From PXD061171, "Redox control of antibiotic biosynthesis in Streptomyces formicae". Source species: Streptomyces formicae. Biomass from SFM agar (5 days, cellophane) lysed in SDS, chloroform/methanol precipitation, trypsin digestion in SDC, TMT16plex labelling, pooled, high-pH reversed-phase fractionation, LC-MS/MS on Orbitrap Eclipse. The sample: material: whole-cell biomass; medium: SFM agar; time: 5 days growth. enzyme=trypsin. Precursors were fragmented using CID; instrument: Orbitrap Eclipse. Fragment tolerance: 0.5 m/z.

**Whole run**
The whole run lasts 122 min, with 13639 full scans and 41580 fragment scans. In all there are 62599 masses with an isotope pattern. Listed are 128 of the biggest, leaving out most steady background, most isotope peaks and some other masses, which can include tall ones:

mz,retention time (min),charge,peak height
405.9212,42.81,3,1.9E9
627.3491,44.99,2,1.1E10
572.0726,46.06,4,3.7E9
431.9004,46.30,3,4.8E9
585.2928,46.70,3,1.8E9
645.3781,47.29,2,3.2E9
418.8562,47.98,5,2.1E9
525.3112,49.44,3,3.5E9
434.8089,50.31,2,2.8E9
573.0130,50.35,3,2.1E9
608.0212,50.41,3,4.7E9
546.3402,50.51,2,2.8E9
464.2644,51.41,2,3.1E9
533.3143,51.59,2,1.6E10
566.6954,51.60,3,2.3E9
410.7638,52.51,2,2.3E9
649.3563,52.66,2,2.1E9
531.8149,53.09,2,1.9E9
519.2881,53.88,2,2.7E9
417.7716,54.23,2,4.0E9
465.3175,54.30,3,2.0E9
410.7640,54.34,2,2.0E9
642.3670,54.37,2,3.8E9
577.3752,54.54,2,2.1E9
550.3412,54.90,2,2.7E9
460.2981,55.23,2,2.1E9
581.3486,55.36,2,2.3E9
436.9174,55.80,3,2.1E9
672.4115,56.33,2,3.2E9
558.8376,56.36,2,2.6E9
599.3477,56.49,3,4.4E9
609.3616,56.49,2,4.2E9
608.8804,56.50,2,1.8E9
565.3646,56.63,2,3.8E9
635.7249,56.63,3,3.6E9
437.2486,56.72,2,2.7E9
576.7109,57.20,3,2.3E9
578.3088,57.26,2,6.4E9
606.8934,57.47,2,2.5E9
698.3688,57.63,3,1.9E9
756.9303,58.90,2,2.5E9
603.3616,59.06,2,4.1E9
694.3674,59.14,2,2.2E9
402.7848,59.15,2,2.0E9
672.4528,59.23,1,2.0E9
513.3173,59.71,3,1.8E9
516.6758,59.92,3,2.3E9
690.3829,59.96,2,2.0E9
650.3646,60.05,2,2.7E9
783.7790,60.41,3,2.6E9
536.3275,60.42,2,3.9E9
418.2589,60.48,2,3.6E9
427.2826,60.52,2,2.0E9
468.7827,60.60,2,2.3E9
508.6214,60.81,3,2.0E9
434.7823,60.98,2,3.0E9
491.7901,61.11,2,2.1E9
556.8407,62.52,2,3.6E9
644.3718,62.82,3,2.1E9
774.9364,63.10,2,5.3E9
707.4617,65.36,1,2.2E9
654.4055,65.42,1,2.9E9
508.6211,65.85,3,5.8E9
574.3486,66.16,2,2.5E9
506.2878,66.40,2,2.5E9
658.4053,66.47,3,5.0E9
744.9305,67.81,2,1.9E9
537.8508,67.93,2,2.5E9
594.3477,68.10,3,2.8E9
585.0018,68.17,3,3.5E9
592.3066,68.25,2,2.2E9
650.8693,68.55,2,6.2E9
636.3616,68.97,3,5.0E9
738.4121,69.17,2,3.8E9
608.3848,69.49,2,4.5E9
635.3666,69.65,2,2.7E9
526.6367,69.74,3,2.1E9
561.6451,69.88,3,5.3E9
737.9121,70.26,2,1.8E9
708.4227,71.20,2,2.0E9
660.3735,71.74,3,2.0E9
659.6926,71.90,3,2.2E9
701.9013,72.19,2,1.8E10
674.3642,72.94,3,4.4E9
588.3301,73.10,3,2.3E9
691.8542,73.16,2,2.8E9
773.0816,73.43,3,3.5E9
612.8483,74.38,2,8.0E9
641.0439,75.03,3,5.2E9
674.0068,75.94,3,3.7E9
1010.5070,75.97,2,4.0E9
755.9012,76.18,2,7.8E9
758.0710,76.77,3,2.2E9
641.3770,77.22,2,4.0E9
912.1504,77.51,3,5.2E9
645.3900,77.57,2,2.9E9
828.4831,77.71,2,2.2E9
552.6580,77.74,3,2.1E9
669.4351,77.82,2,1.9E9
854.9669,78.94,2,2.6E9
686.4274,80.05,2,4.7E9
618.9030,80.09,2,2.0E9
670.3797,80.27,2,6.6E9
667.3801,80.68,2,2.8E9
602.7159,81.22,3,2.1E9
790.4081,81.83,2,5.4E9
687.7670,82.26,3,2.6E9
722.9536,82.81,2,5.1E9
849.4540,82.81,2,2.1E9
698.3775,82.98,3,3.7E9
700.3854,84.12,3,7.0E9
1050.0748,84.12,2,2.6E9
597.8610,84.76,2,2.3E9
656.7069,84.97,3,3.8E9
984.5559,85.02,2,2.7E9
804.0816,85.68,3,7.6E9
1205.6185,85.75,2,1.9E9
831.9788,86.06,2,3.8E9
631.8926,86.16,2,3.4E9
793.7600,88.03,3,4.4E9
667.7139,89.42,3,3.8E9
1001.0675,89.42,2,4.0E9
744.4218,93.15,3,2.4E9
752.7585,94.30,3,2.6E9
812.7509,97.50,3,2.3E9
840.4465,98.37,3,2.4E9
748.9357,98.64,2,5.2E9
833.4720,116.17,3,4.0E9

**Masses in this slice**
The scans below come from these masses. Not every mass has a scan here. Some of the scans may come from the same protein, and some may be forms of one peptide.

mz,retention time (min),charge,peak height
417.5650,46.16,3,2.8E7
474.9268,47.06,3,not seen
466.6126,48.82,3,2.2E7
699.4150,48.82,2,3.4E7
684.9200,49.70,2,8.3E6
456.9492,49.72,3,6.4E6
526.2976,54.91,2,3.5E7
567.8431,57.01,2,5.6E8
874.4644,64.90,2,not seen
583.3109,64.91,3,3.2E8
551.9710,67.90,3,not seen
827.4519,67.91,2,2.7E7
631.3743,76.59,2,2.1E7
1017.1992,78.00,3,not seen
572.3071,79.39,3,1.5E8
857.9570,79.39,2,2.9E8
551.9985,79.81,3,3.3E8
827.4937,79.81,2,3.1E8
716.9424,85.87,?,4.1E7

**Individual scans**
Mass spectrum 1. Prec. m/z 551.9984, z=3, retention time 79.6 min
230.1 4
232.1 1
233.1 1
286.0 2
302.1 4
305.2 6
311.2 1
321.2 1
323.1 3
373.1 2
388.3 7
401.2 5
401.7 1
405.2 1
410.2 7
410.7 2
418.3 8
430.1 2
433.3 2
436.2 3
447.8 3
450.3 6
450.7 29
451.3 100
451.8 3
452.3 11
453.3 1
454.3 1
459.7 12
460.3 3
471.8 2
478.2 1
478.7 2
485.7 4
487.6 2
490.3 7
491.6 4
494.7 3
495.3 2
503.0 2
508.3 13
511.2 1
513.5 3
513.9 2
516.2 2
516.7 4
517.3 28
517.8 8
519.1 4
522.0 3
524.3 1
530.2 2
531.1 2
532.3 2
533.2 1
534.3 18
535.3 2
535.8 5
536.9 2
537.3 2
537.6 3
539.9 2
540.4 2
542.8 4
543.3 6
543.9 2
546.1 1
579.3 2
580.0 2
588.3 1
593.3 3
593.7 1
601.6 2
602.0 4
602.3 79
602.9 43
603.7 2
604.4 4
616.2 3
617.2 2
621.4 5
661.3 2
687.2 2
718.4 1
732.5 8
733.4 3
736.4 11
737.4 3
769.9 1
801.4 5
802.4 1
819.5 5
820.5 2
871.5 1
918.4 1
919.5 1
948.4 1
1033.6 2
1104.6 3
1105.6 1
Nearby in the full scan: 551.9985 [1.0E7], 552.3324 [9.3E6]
Fragment assignments: 451.3 (y1 +K[TMTpro]); 621.4 (y3 +AV); 736.4 (y4 +D); 732.5 (b4); 819.5 (b5 +S); 459.7 (b6++ +V); 1104.6 (b8 +DA); 602.3 (b9++ +V); 801.4 (b5-H2O); 450.7 (b6-H2O++); 508.3 (b7-H2O++); 733.4 (b4 M+1); 737.4 (y4 M+1); 802.4 (b5-H2O M+1); 820.5 (b5 M+1); 1105.6 (b8 M+1)
ID: [TMTpro]-LWGASVDAVK[TMTpro], 99%
Source protein: Peptidase M14 domain-containing protein (KY5_2482, A0A291Q6T9)

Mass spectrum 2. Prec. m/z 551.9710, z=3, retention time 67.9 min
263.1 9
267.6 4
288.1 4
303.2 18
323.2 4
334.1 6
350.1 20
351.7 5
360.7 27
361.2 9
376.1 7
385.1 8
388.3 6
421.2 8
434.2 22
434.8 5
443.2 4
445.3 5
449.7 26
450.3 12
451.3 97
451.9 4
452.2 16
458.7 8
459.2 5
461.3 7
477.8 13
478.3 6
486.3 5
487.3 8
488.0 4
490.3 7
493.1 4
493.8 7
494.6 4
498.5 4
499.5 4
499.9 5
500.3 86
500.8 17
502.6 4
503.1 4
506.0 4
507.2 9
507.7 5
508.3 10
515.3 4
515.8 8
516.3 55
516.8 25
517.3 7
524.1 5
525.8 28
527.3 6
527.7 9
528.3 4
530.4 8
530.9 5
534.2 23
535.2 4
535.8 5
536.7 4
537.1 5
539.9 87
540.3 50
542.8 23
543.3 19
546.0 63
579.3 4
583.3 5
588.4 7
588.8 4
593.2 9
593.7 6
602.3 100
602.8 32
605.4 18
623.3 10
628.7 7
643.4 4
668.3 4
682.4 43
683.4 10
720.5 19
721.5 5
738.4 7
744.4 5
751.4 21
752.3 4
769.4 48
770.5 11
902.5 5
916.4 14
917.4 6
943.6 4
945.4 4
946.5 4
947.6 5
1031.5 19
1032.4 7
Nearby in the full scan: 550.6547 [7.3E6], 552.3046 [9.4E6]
Fragment assignments: 451.3 (y1 +K[TMTpro]); 623.3 (y3 +AT); 738.4 (y4 +D); 583.3 (b2 +[TMTpro]-YD); 682.4 (b3 +V); 769.4 (b4 +S); 916.4 (b5 +F); 1031.5 (b6 +D); 516.3 (b6++); 602.3 (b8++ +AT); 605.4 (y3-H2O); 477.8 (y6-H2O++); 751.4 (b4-H2O); 449.7 (b5-H2O++); 507.2 (b6-H2O++); 542.8 (b7-H2O++); 434.2 (y1-NH3 or y5-H2O++); 546.0 (precursor-H2O+++); 683.4 (b3 M+1); 752.3 (b4-H2O M+1); 770.5 (b4 M+1); 917.4 (b5 M+1); 1032.4 (b6 M+1)
ID: [TMTpro]-YDVSFDATK[TMTpro], 99%
Source protein: Peptidase M14 domain-containing protein (KY5_2482, A0A291Q6T9)

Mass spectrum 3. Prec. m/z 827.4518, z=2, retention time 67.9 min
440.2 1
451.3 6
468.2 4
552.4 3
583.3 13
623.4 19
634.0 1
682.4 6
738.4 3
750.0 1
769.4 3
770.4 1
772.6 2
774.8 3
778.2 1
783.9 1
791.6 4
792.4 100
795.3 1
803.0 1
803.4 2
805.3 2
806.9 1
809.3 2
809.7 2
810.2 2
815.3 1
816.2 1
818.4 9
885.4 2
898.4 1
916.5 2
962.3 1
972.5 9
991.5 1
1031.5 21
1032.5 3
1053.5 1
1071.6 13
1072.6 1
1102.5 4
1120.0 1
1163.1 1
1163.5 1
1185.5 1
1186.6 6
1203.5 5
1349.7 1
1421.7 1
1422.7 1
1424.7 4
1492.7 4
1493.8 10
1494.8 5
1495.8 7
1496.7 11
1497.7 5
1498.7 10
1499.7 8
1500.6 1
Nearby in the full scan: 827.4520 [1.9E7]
Same neutral mass as scan 2, in a different charge state and at about the same time. Recurring here: that scan's b2, b3, b4, b5, b6, y1, y3 and y4.
Fragment assignments: 451.3 (y1 +K[TMTpro]); 552.4 (y2 +T); 623.4 (y3 +A); 738.4 (y4 +D); 885.4 (y5 +F); 972.5 (y6 +S); 1071.6 (y7 +V); 1186.6 (y8 +D); 468.2 (b1 +[TMTpro]-Y); 583.3 (b2 +D); 682.4 (b3 +V); 769.4 (b4 +S); 916.5 (b5 +F); 1031.5 (b6 +D); 1102.5 (b7 +A); 1203.5 (b8 +T); 818.4 (precursor-H2O++); 770.4 (b4 M+1); 1032.5 (b6 M+1); 1072.6 (y7 M+1)
ID: [TMTpro]-YDVSFDATK[TMTpro], 99%
Source protein: Peptidase M14 domain-containing protein (KY5_2482, A0A291Q6T9)

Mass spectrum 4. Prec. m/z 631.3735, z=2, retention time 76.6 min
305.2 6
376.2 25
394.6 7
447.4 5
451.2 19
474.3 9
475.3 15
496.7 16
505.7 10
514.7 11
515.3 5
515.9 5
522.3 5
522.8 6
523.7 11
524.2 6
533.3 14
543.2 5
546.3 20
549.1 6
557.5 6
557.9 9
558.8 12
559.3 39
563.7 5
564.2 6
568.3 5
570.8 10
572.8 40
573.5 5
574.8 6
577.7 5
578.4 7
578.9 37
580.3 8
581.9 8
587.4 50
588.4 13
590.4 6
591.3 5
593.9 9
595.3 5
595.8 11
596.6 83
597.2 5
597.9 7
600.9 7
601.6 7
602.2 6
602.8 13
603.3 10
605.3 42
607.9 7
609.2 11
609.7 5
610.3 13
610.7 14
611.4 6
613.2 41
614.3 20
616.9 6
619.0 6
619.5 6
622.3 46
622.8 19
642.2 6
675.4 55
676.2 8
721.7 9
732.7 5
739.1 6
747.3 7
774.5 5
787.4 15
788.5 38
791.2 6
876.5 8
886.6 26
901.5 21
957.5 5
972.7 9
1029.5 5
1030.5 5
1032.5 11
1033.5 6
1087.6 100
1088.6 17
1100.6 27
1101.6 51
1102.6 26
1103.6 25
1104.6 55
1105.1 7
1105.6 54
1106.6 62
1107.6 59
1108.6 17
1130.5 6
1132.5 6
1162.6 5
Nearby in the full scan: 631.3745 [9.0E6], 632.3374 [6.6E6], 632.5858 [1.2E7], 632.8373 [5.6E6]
Fragment assignments: 474.3 (y4); 587.4 (y5 +L); 787.4 (y7 +AE); 886.6 (y8 +V); 376.2 (b1 +[TMTpro]-A); 475.3 (b2 +V); 546.3 (b3 +A); 675.4 (b4 +E); 788.5 (b5 +L); 901.5 (b6 +L); 972.7 (b7 +A); 1087.6 (b8 +D); 447.4 (a2); 622.3 (precursor-H2O++); 588.4 (y5 M+1); 676.2 (b4 M+1); 1088.6 (b8 M+1)
ID: [TMTpro]-AVAELLADR, 99%
Source protein: Secreted protein (KY5_3181, A0A291Q932)

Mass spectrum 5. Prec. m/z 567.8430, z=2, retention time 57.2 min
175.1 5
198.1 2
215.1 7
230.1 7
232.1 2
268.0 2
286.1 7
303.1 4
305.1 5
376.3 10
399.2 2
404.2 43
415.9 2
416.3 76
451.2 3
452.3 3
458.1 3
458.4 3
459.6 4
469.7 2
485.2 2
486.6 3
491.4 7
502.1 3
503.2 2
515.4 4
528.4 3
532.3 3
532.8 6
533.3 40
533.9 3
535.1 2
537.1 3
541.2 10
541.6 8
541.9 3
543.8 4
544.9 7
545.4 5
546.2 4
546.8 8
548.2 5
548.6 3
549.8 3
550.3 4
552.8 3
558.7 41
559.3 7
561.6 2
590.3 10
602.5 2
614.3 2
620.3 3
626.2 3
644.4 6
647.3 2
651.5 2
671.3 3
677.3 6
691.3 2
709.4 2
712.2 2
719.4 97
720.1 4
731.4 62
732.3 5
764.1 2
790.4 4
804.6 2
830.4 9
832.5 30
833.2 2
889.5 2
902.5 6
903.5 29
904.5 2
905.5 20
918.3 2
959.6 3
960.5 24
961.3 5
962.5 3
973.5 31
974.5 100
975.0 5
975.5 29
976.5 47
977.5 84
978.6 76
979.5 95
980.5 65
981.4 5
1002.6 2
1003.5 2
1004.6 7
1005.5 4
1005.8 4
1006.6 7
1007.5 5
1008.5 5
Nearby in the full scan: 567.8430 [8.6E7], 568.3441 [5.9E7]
Fragment assignments: 175.1 (y1 +R); 232.1 (y2 +G); 303.1 (y3 +A); 416.3 (y4 +I); 644.4 (y6 +VE); 731.4 (y7 +S); 404.2 (b1 +[TMTpro]-V); 491.4 (b2 +S); 590.3 (b3 +V); 719.4 (b4 +E); 832.5 (b5 +I); 903.5 (b6 +A); 960.5 (b7 +G); 215.1 (y2-NH3); 286.1 (y3-NH3); 399.2 (y4-NH3); 376.3 (a1); 558.7 (precursor-H2O++); 732.3 (y7 M+1); 904.5 (b6 M+1)
ID: [TMTpro]-VSVEIAGR, 99%
Source protein: Peptidase M14 domain-containing protein (KY5_2482, A0A291Q6T9)

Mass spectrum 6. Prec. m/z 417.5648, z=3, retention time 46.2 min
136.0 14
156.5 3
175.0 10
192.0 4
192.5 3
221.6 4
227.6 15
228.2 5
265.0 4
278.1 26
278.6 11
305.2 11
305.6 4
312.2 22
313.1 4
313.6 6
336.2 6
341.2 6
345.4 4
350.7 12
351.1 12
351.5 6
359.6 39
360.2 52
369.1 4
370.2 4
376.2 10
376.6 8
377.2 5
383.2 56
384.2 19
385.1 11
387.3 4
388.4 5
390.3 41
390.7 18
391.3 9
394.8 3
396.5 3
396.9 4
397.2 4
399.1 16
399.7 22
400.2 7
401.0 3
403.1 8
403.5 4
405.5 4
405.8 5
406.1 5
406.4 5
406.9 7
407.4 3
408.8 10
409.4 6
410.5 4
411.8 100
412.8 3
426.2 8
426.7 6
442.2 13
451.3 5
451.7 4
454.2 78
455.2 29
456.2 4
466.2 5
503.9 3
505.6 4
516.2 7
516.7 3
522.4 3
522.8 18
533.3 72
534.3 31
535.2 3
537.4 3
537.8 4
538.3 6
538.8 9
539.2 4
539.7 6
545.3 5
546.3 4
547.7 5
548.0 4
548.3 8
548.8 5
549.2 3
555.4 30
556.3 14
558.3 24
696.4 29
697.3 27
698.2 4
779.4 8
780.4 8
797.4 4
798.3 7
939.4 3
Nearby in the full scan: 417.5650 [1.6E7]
Fragment assignments: 175.0 (y1 +R); 312.2 (y2 +H); 383.2 (y3 +A); 454.2 (y4 +A); 227.6 (y4++); 555.4 (y5 +T); 278.1 (y5++); 359.6 (y6++ +Y); 533.3 (b2 +[TMTpro]-LD); 696.4 (b3 +Y); 797.4 (b4 +T); 399.7 (b4++); 939.4 (b6 +AA); 538.8 (b7++ +H); 350.7 (y6-H2O++); 390.3 (a1); 411.8 (precursor-H2O+++); 136.0 (imm Y); 384.2 (y3 M+1); 455.2 (y4 M+1); 534.3 (b2 M+1); 556.3 (y5 M+1)
ID: [TMTpro]-LDYTAAHR, 99%
Source protein: Peptidase M14 domain-containing protein (KY5_2482, A0A291Q6T9)

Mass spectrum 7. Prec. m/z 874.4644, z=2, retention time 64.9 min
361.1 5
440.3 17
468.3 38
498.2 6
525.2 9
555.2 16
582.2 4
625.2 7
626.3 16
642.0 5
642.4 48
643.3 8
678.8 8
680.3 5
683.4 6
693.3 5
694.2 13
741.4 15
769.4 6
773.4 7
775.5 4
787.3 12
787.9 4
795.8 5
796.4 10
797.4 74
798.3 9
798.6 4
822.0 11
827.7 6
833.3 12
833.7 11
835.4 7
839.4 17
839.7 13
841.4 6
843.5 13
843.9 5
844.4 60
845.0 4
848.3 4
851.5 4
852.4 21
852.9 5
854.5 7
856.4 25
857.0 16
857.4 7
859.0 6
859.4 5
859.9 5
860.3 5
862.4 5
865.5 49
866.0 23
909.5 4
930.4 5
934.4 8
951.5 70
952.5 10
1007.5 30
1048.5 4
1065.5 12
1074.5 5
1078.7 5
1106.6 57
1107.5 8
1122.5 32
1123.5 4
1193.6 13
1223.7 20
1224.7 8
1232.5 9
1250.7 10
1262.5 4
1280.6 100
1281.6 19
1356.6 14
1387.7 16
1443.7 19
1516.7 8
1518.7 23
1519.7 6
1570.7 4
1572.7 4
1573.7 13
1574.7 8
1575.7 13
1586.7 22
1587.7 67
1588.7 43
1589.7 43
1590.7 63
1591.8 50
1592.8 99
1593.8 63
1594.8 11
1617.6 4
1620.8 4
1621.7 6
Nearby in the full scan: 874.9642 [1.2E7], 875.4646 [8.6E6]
Fragment assignments: 361.1 (y2 +WR); 498.2 (y3 +H); 555.2 (y4 +G); 642.4 (y5 +S); 741.4 (y6 +V); 854.5 (y7 +L); 951.5 (y8 +P); 1065.5 (y9 +N); 1122.5 (y10 +G); 1223.7 (y11 +T); 1280.6 (y12 +G); 468.3 (b1 +[TMTpro]-Y); 525.2 (b2 +G); 626.3 (b3 +T); 683.4 (b4 +G); 797.4 (b5 +N); 1007.5 (b7 +PL); 1106.6 (b8 +V); 1193.6 (b9 +S); 1250.7 (b10 +G); 1387.7 (b11 +H); 1573.7 (b12 +W); 625.2 (y5-NH3); 934.4 (y8-NH3); 1048.5 (y9-NH3); 1262.5 (y12-H2O); 440.3 (a1); 769.4 (a5); 1078.7 (a8); 865.5 (precursor-H2O++); 643.3 (y5 M+1); 798.3 (b5 M+1); 952.5 (y8 M+1); 1107.5 (b8 M+1); 1123.5 (y10 M+1); 1224.7 (y11 M+1); 1281.6 (y12 M+1); 1574.7 (b12 M+1)
ID: [TMTpro]-YGTGNPLVSGHWR, 99%
Source protein: Peptidase M14 domain-containing protein (KY5_2482, A0A291Q6T9)

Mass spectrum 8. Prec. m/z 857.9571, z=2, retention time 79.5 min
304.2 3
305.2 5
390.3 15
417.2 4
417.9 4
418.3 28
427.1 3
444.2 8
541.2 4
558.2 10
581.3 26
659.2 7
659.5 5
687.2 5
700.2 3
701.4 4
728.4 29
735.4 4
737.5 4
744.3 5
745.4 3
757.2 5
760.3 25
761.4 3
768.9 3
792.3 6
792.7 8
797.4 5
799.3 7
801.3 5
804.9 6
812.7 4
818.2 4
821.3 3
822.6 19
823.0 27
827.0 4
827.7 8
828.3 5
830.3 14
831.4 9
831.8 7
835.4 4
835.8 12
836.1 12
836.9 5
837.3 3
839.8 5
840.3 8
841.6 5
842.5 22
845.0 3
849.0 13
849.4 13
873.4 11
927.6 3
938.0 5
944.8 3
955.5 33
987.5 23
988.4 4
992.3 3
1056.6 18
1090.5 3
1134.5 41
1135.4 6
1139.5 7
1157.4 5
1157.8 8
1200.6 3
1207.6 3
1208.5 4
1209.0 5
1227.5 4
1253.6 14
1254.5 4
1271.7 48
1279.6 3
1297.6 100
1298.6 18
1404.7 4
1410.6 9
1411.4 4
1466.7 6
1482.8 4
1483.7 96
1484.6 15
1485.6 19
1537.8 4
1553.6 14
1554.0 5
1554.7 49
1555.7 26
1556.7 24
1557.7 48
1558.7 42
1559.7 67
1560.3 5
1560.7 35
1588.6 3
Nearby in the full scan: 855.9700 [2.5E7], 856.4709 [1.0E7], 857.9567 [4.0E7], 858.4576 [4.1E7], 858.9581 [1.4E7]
Fragment assignments: 444.2 (y4); 558.2 (y5 +N); 760.3 (y7 +TT); 873.4 (y8 +I); 987.5 (y9 +N); 1134.5 (y10 +F); 1297.6 (y11 +Y); 418.3 (b1 +[TMTpro]-L); 581.3 (b2 +Y); 728.4 (b3 +F); 842.5 (b4 +N); 955.5 (b5 +I); 1056.6 (b6 +T); 1157.8 (b7 +T); 1271.7 (b8 +N); 1483.7 (b10 +PD); 427.1 (y4-NH3); 541.2 (y5-NH3); 1279.6 (y11-H2O); 1139.5 (b7-H2O); 1253.6 (b8-H2O); 1466.7 (b10-NH3); 390.3 (a1); 927.6 (a5); 849.0 (precursor-H2O++); 761.4 (y7 M+1); 988.4 (y9 M+1); 1135.4 (y10 M+1); 1254.5 (b8-H2O M+1); 1298.6 (y11 M+1); 1484.6 (b10 M+1)
ID: [TMTpro]-LYFNITTNPDGR, 99%
Source protein: Peptidase M14 domain-containing protein (KY5_2482, A0A291Q6T9)

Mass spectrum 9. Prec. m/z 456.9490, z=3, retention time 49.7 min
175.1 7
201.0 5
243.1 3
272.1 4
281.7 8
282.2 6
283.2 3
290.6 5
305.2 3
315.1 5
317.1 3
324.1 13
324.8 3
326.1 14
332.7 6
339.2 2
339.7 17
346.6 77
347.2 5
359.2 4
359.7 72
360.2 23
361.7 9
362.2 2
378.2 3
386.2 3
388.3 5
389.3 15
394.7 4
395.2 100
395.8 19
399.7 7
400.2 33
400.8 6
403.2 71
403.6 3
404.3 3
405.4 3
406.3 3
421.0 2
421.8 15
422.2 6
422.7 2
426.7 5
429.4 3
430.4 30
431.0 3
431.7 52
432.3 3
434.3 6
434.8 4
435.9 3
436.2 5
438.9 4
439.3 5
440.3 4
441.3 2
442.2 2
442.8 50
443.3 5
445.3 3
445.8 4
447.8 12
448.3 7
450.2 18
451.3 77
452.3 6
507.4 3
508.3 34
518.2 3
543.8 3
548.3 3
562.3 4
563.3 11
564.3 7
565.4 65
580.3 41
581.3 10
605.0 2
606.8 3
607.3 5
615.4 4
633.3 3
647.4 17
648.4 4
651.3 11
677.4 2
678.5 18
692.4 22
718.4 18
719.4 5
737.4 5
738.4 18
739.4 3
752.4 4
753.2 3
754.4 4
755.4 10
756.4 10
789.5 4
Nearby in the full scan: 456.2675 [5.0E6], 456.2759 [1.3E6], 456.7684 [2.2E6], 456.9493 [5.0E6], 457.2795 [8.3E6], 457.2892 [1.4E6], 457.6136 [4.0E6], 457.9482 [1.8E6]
Fragment assignments: 451.3 (y1 +K[TMTpro]); 580.3 (y2 +E); 651.3 (y3 +A); 361.7 (y4++ +A); 548.3 (b3 +[TMTpro]-AAT); 647.4 (b4 +V); 324.1 (b4++); 718.4 (b5 +A); 359.7 (b5++); 789.5 (b6 +A); 395.2 (b6++); 563.3 (y2-NH3); 452.3 (y1 M+1); 581.3 (y2 M+1); 648.4 (b4 M+1); 719.4 (b5 M+1)
ID: [TMTpro]-AATVAAEK[TMTpro], 98%
Source protein: Peptidase M14 domain-containing protein (KY5_2482, A0A291Q6T9)

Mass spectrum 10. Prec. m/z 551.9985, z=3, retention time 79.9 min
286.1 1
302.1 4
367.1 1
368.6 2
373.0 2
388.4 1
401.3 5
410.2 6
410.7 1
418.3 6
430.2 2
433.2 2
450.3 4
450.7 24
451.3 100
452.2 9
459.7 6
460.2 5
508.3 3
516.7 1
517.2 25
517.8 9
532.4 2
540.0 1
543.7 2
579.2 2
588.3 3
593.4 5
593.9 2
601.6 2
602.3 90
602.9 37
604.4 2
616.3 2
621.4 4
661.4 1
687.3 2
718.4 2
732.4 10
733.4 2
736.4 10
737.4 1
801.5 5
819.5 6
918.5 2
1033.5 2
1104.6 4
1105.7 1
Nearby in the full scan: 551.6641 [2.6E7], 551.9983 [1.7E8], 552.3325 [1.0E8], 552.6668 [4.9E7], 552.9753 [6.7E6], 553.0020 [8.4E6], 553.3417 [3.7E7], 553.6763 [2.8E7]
Same precursor as scan 1 and at about the same time. Recurring here: that scan's b4, b5, b6++, b8, b9++, y1, y3 and y4.
Fragment assignments: 451.3 (y1 +K[TMTpro]); 621.4 (y3 +AV); 736.4 (y4 +D); 604.4 (b2 +[TMTpro]-LW); 732.4 (b4 +GA); 819.5 (b5 +S); 410.2 (b5++); 918.5 (b6 +V); 459.7 (b6++); 517.8 (b7++ +D); 1104.6 (b8 +A); 602.3 (b9++ +V); 801.5 (b5-H2O); 401.3 (b5-H2O++); 450.7 (b6-H2O++); 508.3 (b7-H2O++); 593.4 (b9-H2O++); 452.2 (y1 M+1); 733.4 (b4 M+1); 737.4 (y4 M+1); 1105.7 (b8 M+1)
ID: [TMTpro]-LWGASVDAVK[TMTpro], 99%
Source protein: Peptidase M14 domain-containing protein (KY5_2482, A0A291Q6T9)

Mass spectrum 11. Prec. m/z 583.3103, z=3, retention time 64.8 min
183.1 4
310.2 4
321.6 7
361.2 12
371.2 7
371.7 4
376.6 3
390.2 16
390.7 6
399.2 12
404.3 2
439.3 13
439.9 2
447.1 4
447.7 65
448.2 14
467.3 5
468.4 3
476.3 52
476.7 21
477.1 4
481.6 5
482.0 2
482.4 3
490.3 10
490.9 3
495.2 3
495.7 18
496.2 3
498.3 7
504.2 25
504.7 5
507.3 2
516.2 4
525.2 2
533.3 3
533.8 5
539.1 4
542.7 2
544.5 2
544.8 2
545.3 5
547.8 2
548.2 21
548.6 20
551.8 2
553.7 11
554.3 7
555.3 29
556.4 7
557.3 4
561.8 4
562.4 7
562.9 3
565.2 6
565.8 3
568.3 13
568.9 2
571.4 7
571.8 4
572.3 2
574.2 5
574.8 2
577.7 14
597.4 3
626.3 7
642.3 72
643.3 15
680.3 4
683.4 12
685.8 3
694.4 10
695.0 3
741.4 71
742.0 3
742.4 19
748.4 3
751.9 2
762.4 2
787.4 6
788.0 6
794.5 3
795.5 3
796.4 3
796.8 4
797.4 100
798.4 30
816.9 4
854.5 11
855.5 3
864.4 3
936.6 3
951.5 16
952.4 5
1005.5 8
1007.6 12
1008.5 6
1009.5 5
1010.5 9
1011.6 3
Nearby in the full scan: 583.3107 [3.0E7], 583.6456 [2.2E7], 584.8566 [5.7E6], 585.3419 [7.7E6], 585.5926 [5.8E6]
The same neutral mass as scan 7, at another charge and at about the same time. Shared peaks include scan 7's b7, y2, y3, y4, y5, y6, y7 and y8.
Fragment assignments: 361.2 (y2 +WR); 498.3 (y3 +H); 555.3 (y4 +G); 642.3 (y5 +S); 741.4 (y6 +V); 371.2 (y6++); 854.5 (y7 +L); 951.5 (y8 +P); 476.3 (y8++); 626.3 (b3 +[TMTpro]-YGT); 683.4 (b4 +G); 797.4 (b5 +N); 399.2 (b5++); 447.7 (b6++ +P); 1007.6 (b7 +L); 504.2 (b7++); 553.7 (b8++ +V); 694.4 (b11++ +SGH); 787.4 (b12++ +W); 507.3 (b2-H2O); 495.7 (b7-H2O++ or b7-NH3++); 577.7 (precursor-H2O+++); 556.4 (y4 M+1); 643.3 (y5 M+1); 798.4 (b5 M+1); 855.5 (y7 M+1); 952.4 (y8 M+1); 1008.5 (b7 M+1)
ID: [TMTpro]-YGTGNPLVSGHWR, 99%
Source protein: Peptidase M14 domain-containing protein (KY5_2482, A0A291Q6T9)

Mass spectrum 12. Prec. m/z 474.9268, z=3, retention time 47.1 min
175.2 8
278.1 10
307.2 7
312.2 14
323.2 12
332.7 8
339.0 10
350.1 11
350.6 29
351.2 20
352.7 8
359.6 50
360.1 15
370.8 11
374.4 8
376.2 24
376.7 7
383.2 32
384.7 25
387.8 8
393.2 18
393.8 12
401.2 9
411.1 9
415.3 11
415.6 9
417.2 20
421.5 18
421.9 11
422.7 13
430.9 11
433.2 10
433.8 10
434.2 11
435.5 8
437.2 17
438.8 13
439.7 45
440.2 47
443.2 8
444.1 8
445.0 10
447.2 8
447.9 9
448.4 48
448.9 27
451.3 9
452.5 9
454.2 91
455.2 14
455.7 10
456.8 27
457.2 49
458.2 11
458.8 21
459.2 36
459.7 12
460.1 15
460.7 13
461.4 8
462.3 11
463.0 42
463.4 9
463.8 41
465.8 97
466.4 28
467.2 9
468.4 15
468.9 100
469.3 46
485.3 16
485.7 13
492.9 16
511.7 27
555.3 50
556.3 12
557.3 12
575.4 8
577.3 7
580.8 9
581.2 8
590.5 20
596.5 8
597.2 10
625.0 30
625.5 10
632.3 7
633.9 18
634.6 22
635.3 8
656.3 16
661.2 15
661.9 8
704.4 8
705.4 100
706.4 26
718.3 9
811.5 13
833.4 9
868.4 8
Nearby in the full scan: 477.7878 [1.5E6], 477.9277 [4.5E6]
Relative to scan 6, this peptide measures about 172.09 Da heavier. The peaks in common include scan 6's y2, y3, y4, y5 and y6++. Shifted by that mass, divided by the ion's charge: that scan's b2 to 705.4 (b4 here), b3 to 868.4 (b5 here), b4++ to 485.3 (b6++ here), b7++ to 625.0 (b9++ here).
Fragment assignments: 312.2 (y2 +HR); 383.2 (y3 +A); 454.2 (y4 +A); 555.3 (y5 +T); 718.3 (y6 +Y); 359.6 (y6++); 833.4 (y7 +D); 417.2 (y7++); 376.2 (b1 +[TMTpro]-A); 705.4 (b4 +TLD); 868.4 (b5 +Y); 485.3 (b6++ +T); 625.0 (b9++ +AAH); 437.2 (y4-NH3); 468.9 (precursor-H2O+++); 455.2 (y4 M+1); 706.4 (b4 M+1)
ID: [TMTpro]-ATLDYTAAHR, 99%
Source protein: Peptidase M14 domain-containing protein (KY5_2482, A0A291Q6T9)

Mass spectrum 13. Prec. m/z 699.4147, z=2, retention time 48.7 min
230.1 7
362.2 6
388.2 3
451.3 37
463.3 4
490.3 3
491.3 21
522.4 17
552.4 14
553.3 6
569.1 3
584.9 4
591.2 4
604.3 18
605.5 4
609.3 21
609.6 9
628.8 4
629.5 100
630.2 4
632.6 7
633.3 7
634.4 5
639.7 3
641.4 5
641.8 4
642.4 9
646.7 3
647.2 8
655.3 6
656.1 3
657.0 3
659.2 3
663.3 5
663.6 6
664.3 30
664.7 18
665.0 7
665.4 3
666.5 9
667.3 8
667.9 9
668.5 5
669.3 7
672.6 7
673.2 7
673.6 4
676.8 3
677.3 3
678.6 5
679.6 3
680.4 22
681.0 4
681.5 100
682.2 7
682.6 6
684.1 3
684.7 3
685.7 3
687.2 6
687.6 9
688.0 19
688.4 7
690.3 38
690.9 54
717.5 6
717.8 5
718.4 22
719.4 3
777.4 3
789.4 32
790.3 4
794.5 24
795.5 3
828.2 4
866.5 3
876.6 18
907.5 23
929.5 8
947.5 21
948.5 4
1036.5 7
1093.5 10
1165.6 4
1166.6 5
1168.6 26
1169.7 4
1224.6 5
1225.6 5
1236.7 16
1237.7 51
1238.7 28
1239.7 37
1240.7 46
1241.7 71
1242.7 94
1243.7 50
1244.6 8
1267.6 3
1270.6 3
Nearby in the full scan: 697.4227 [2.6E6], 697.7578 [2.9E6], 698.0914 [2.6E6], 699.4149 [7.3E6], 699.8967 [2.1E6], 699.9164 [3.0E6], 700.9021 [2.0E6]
Fragment assignments: 451.3 (y1 +K[TMTpro]); 522.4 (y2 +A); 609.3 (y3 +S); 680.4 (y4 +A); 794.5 (y5 +N); 907.5 (y6 +L); 1036.5 (y7 +E); 362.2 (b1 +[TMTpro]-G); 491.3 (b2 +E); 604.3 (b3 +L); 718.4 (b4 +N); 789.4 (b5 +A); 876.6 (b6 +S); 947.5 (b7 +A); 777.4 (y5-NH3); 929.5 (b7-H2O); 463.3 (a2); 690.3 (precursor-H2O++); 605.5 (b3 M+1); 719.4 (b4 M+1); 790.3 (b5 M+1); 795.5 (y5 M+1); 948.5 (b7 M+1)
ID: [TMTpro]-GELNASAK[TMTpro], 99%
Source protein: Peptidase M14 domain-containing protein (KY5_2482, A0A291Q6T9)

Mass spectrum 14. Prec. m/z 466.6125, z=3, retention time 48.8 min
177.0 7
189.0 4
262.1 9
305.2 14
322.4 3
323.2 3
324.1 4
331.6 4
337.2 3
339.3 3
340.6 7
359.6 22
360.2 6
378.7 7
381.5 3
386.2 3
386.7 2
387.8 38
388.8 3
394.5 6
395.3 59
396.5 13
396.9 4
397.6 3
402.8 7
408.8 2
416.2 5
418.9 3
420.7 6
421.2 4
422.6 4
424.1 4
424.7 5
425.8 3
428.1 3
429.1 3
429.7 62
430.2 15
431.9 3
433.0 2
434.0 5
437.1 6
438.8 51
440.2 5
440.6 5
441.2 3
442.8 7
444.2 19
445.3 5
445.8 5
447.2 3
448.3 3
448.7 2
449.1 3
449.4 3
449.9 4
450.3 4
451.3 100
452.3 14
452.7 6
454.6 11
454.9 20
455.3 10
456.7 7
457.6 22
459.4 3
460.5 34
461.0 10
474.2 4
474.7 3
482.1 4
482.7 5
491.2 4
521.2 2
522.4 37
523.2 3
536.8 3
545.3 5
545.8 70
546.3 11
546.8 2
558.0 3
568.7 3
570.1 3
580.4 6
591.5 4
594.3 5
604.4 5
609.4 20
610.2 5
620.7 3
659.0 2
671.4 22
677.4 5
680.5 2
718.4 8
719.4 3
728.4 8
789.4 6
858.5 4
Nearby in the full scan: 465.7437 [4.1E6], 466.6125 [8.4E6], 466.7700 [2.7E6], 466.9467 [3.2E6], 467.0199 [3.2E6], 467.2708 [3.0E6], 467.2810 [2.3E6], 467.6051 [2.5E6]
The same neutral mass as scan 13, in a different charge state and at about the same time. Shared peaks include that scan's b2, b3, b4, b5, y1, y2, y3 and y4.
Fragment assignments: 451.3 (y1 +K[TMTpro]); 522.4 (y2 +A); 262.1 (y2++); 609.4 (y3 +S); 305.2 (y3++); 680.5 (y4 +A); 454.6 (y6++ +LN); 491.2 (b2 +[TMTpro]-GE); 604.4 (b3 +L); 718.4 (b4 +N); 359.6 (b4++); 789.4 (b5 +A); 395.3 (b5++); 438.8 (b6++ +S); 429.7 (b6-H2O++); 460.5 (precursor-H2O+++); 452.3 (y1 M+1); 523.2 (y2 M+1); 610.2 (y3 M+1); 719.4 (b4 M+1)
ID: [TMTpro]-GELNASAK[TMTpro], 99%
Source protein: Peptidase M14 domain-containing protein (KY5_2482, A0A291Q6T9)

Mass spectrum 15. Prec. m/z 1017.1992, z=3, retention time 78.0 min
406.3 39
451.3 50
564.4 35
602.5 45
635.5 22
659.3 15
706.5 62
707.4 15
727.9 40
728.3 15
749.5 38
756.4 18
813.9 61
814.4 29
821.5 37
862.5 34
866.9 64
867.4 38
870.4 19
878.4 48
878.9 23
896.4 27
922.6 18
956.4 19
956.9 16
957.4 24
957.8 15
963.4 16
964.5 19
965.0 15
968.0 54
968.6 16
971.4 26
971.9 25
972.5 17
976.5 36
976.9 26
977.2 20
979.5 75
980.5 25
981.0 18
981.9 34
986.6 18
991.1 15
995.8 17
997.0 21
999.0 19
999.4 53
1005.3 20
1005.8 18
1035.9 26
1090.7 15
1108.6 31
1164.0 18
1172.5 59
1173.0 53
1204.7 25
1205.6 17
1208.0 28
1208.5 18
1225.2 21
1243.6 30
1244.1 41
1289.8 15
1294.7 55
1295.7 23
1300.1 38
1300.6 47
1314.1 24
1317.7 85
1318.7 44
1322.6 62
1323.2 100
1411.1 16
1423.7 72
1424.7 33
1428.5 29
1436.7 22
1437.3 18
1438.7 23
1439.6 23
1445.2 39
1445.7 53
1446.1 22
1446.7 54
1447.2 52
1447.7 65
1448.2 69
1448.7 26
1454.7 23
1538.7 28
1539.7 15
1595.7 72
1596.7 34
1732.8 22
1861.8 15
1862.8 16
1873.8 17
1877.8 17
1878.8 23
Fragment assignments: 451.3 (y1 +K[TMTpro]); 564.4 (y2 +L); 635.5 (y3 +A); 706.5 (y4 +A); 821.5 (y5 +D); 922.6 (y6 +T); 979.5 (y7 +G); 1108.6 (y8 +E); 1294.7 (y9 +W); 1423.7 (y10 +E); 1538.7 (y11 +N[Deamidated]); 1595.7 (y12 +G); 1732.8 (y13 +H); 866.9 (y13++); 1322.6 (y21++); 406.3 (b1 +[TMTpro]-T); 749.5 (b4 +PVF); 862.5 (b5 +I); 976.5 (b6 +N); 1090.7 (b7 +N); 1204.7 (b8 +N); 1317.7 (b9 +I); 1454.7 (b10 +H); 727.9 (b10++); 756.4 (b11++ +G); 813.9 (b12++ +N[Deamidated]); 878.4 (b13++ +E); 1035.9 (b15++ +WE); 1172.5 (b18++ +GTD); 1208.0 (b19++ +A); 1244.1 (b20++ +A); 1300.6 (b21++ +L); 1436.7 (b10-H2O); 971.4 (b14++ or y15-H2O++); 707.4 (y4 M+1); 1205.6 (b8 M+1); 1295.7 (y9 M+1); 1318.7 (b9 M+1); 1424.7 (y10 M+1); 1539.7 (y11 M+1); 1596.7 (y12 M+1)
ID: [TMTpro]-TPVFINNNIHGN[Deamidated]EWEGTDAALK[TMTpro], 98%
Source protein: Peptidase M14 domain-containing protein (KY5_2482, A0A291Q6T9)

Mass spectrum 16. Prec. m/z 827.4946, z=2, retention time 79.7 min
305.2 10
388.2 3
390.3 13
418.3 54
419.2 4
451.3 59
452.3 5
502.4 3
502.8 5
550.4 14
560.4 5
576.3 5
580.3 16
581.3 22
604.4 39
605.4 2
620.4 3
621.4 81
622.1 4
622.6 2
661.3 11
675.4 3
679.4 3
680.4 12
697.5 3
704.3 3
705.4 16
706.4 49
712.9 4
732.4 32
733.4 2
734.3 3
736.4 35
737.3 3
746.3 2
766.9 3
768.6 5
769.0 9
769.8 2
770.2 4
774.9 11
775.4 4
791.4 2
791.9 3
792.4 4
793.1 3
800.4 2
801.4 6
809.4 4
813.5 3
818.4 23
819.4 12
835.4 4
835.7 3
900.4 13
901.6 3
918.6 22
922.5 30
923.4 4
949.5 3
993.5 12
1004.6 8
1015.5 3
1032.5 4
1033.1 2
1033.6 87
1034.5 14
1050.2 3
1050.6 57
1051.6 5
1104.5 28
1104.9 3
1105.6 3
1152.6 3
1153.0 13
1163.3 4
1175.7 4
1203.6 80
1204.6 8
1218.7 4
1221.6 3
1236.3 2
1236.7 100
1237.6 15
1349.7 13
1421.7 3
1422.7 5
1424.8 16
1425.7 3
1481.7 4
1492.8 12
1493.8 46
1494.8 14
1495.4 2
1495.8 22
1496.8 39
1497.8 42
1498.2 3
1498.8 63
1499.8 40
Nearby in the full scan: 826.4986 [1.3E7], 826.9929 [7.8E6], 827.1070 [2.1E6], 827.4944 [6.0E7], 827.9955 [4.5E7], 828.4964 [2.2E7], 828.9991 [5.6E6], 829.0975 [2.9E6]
Same neutral mass as scan 10, at another charge and at about the same time. The peaks in common include that scan's b2, b4, b6, b8, y1, y3 and y4.
Fragment assignments: 451.3 (y1 +K[TMTpro]); 550.4 (y2 +V); 621.4 (y3 +A); 736.4 (y4 +D); 835.4 (y5 +V); 922.5 (y6 +S); 993.5 (y7 +A); 1050.6 (y8 +G); 1236.7 (y9 +W); 418.3 (b1 +[TMTpro]-L); 604.4 (b2 +W); 661.3 (b3 +G); 732.4 (b4 +A); 918.6 (b6 +SV); 1033.6 (b7 +D); 1104.5 (b8 +A); 1203.6 (b9 +V); 1032.5 (y8-H2O); 1218.7 (y9-H2O); 801.4 (b5-H2O); 900.4 (b6-H2O); 1015.5 (b7-H2O); 390.3 (a1); 576.3 (a2); 1175.7 (a9); 419.2 (b1 M+1); 452.3 (y1 M+1); 605.4 (b2 M+1); 733.4 (b4 M+1); 737.3 (y4 M+1); 901.6 (b6-H2O M+1); 923.4 (y6 M+1); 1034.5 (b7 M+1); 1051.6 (y8 M+1); 1204.6 (b9 M+1); 1237.6 (y9 M+1)
ID: [TMTpro]-LWGASVDAVK[TMTpro], 99%
Source protein: Peptidase M14 domain-containing protein (KY5_2482, A0A291Q6T9)

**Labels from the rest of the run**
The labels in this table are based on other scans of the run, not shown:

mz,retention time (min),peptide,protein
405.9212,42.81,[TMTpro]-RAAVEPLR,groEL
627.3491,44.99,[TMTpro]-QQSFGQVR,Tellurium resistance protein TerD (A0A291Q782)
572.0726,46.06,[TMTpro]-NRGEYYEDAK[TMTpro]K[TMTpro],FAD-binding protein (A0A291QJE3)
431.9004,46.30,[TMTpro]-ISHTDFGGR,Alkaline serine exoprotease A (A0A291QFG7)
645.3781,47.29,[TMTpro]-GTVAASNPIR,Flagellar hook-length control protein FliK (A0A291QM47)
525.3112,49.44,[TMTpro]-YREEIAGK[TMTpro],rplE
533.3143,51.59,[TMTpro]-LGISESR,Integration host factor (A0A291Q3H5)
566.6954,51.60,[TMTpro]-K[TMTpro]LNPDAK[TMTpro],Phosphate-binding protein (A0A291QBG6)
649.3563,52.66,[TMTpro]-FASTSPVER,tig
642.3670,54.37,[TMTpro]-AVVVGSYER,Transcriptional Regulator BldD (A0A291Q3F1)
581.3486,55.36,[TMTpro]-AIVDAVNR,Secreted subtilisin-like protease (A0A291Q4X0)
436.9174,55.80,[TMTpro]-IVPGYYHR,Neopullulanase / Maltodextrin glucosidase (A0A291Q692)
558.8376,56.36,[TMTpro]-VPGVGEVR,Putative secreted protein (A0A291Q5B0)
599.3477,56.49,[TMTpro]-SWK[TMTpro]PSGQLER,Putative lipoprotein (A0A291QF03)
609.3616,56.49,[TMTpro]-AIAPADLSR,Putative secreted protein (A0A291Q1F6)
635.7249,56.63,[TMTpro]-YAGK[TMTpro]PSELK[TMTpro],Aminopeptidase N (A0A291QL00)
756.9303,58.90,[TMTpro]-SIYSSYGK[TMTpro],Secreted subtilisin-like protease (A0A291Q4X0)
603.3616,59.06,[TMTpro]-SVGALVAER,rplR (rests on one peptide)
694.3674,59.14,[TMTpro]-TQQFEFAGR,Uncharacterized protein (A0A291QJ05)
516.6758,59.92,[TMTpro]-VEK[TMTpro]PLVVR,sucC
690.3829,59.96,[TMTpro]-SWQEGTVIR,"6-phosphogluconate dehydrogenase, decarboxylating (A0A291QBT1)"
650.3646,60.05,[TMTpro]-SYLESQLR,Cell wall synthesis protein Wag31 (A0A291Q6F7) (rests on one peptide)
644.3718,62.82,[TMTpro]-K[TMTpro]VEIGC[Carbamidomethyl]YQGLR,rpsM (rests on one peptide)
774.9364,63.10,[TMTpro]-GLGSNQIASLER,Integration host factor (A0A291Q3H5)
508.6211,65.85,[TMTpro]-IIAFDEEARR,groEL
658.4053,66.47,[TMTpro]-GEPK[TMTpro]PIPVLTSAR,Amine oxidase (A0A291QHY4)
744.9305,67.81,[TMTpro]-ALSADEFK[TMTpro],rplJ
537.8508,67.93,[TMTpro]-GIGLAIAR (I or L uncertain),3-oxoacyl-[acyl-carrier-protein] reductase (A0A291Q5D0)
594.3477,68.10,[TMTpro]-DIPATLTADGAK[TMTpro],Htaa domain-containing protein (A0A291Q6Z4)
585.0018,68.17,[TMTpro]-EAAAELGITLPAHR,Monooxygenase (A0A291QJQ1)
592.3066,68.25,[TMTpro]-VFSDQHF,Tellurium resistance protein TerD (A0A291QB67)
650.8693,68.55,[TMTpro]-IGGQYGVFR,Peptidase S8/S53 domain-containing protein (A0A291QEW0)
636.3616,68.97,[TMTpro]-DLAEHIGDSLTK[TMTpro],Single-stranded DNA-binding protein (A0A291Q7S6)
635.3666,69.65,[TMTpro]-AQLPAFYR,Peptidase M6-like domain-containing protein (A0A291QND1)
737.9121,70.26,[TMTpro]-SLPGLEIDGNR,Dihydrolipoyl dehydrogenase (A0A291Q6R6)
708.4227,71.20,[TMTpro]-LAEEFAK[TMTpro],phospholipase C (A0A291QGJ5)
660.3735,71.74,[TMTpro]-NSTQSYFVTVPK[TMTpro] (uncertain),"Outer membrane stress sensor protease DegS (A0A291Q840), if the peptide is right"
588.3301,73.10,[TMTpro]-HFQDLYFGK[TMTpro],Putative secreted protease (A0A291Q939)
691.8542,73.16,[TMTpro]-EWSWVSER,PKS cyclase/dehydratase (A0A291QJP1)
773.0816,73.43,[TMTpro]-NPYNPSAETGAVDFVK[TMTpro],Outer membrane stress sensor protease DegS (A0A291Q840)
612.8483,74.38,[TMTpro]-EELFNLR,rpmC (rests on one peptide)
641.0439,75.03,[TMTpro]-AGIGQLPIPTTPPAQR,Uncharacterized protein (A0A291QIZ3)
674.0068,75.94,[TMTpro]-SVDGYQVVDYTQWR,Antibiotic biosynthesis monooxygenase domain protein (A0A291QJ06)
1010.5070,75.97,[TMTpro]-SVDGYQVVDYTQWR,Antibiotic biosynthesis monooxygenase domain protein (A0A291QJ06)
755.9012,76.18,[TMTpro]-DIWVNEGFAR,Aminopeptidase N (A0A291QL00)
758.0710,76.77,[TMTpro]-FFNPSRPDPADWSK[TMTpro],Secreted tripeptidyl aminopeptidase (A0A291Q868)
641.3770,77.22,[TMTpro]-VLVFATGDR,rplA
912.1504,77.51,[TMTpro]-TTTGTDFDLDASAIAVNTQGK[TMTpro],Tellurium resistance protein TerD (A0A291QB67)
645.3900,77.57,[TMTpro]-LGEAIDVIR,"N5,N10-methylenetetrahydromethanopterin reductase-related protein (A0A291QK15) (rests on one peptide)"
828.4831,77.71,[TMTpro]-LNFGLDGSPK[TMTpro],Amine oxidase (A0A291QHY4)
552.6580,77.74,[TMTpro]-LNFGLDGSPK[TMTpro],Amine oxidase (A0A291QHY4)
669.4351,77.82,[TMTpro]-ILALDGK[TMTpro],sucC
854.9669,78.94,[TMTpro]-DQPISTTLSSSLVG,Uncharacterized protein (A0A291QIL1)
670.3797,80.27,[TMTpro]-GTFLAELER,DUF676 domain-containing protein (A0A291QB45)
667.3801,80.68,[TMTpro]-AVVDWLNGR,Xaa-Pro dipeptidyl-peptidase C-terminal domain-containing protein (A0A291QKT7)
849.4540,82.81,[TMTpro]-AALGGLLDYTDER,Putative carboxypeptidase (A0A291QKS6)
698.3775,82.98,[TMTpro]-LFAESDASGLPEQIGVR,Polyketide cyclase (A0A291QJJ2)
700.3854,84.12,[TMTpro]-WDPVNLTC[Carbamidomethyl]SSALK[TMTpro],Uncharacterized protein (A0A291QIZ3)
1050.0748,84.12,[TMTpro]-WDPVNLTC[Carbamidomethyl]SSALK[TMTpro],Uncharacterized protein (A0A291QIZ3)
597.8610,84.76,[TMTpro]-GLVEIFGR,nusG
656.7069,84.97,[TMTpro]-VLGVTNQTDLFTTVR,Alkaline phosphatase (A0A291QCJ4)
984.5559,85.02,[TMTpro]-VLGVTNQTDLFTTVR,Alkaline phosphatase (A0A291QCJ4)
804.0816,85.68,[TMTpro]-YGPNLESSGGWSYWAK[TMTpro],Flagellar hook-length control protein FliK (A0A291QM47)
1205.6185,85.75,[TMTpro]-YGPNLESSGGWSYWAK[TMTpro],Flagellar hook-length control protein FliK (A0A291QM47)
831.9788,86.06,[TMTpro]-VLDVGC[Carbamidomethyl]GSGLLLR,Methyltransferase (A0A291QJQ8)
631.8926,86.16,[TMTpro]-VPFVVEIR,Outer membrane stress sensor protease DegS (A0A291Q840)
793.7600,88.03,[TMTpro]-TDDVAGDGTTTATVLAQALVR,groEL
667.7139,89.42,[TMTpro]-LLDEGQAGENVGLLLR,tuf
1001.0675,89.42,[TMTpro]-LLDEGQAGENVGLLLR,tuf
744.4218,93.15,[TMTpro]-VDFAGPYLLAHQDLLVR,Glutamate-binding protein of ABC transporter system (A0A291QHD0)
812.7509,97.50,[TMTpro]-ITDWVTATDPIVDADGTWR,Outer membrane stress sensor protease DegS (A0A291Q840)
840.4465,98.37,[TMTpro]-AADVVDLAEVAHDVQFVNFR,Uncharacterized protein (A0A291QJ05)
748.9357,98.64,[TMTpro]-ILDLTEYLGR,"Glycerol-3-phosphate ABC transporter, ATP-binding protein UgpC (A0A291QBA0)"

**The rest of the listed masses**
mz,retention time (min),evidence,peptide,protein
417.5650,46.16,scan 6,[TMTpro]-LDYTAAHR,Peptidase M14 domain-containing protein (A0A291Q6T9)
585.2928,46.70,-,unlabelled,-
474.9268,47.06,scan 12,[TMTpro]-ATLDYTAAHR,Peptidase M14 domain-containing protein (A0A291Q6T9)
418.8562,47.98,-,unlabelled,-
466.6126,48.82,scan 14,[TMTpro]-GELNASAK[TMTpro],Peptidase M14 domain-containing protein (A0A291Q6T9)
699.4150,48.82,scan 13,[TMTpro]-GELNASAK[TMTpro],Peptidase M14 domain-containing protein (A0A291Q6T9)
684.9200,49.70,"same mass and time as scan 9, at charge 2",[TMTpro]-AATVAAEK[TMTpro],Peptidase M14 domain-containing protein (A0A291Q6T9)
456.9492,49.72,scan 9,[TMTpro]-AATVAAEK[TMTpro],Peptidase M14 domain-containing protein (A0A291Q6T9)
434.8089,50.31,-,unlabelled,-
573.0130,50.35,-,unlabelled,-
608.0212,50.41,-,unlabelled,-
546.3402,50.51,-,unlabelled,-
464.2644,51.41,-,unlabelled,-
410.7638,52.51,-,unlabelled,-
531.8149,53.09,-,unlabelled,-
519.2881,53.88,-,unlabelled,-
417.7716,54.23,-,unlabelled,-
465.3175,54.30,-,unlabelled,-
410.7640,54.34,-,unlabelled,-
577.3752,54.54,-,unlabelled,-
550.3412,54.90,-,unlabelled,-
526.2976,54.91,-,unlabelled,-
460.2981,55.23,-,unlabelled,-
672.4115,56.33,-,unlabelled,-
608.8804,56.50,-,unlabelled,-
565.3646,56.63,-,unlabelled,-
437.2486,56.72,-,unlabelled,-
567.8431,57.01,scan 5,[TMTpro]-VSVEIAGR,Peptidase M14 domain-containing protein (A0A291Q6T9)
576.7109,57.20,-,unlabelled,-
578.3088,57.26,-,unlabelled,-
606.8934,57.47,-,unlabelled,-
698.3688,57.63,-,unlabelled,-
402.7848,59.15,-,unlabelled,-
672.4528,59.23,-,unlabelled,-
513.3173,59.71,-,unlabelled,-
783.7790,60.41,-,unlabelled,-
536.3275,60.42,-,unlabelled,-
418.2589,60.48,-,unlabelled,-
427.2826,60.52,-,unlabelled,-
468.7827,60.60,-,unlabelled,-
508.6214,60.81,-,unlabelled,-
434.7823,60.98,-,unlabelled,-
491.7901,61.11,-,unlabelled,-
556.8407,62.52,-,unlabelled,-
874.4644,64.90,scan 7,[TMTpro]-YGTGNPLVSGHWR,Peptidase M14 domain-containing protein (A0A291Q6T9)
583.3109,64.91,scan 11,[TMTpro]-YGTGNPLVSGHWR,Peptidase M14 domain-containing protein (A0A291Q6T9)
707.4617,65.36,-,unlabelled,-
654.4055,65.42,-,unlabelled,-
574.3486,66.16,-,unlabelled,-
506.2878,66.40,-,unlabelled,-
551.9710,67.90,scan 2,[TMTpro]-YDVSFDATK[TMTpro],Peptidase M14 domain-containing protein (A0A291Q6T9)
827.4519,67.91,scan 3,[TMTpro]-YDVSFDATK[TMTpro],Peptidase M14 domain-containing protein (A0A291Q6T9)
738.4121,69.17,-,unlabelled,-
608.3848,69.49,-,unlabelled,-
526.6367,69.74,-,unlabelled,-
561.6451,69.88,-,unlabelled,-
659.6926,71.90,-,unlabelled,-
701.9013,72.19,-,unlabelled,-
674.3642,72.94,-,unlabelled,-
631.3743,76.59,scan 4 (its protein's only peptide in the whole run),[TMTpro]-AVAELLADR,Secreted protein (A0A291Q932) (rests on one peptide)
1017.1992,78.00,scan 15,[TMTpro]-TPVFINNNIHGN[Deamidated]EWEGTDAALK[TMTpro],Peptidase M14 domain-containing protein (A0A291Q6T9)
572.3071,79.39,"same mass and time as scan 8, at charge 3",[TMTpro]-LYFNITTNPDGR,Peptidase M14 domain-containing protein (A0A291Q6T9)
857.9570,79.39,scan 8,[TMTpro]-LYFNITTNPDGR,Peptidase M14 domain-containing protein (A0A291Q6T9)
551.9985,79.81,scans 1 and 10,[TMTpro]-LWGASVDAVK[TMTpro],Peptidase M14 domain-containing protein (A0A291Q6T9)
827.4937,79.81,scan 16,[TMTpro]-LWGASVDAVK[TMTpro],Peptidase M14 domain-containing protein (A0A291Q6T9)
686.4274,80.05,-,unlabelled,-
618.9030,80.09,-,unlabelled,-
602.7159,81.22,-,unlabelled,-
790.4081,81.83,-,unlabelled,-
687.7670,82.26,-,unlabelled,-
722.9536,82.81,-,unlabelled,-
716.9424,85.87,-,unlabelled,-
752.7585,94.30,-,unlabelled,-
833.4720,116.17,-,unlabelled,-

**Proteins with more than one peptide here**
- Scans 1, 2, 3, 5, 6, 7, 8, 9, 10, 11, 12, 13, 14, 15 and 16: 10 peptides of Peptidase M14 domain-containing protein (KY5_2482, A0A291Q6T9). These scans cover residues 128-135, 185-206, 228-239, 407-416, 552-561, 628-644, 704-711 and 794-806 of its 862 residues.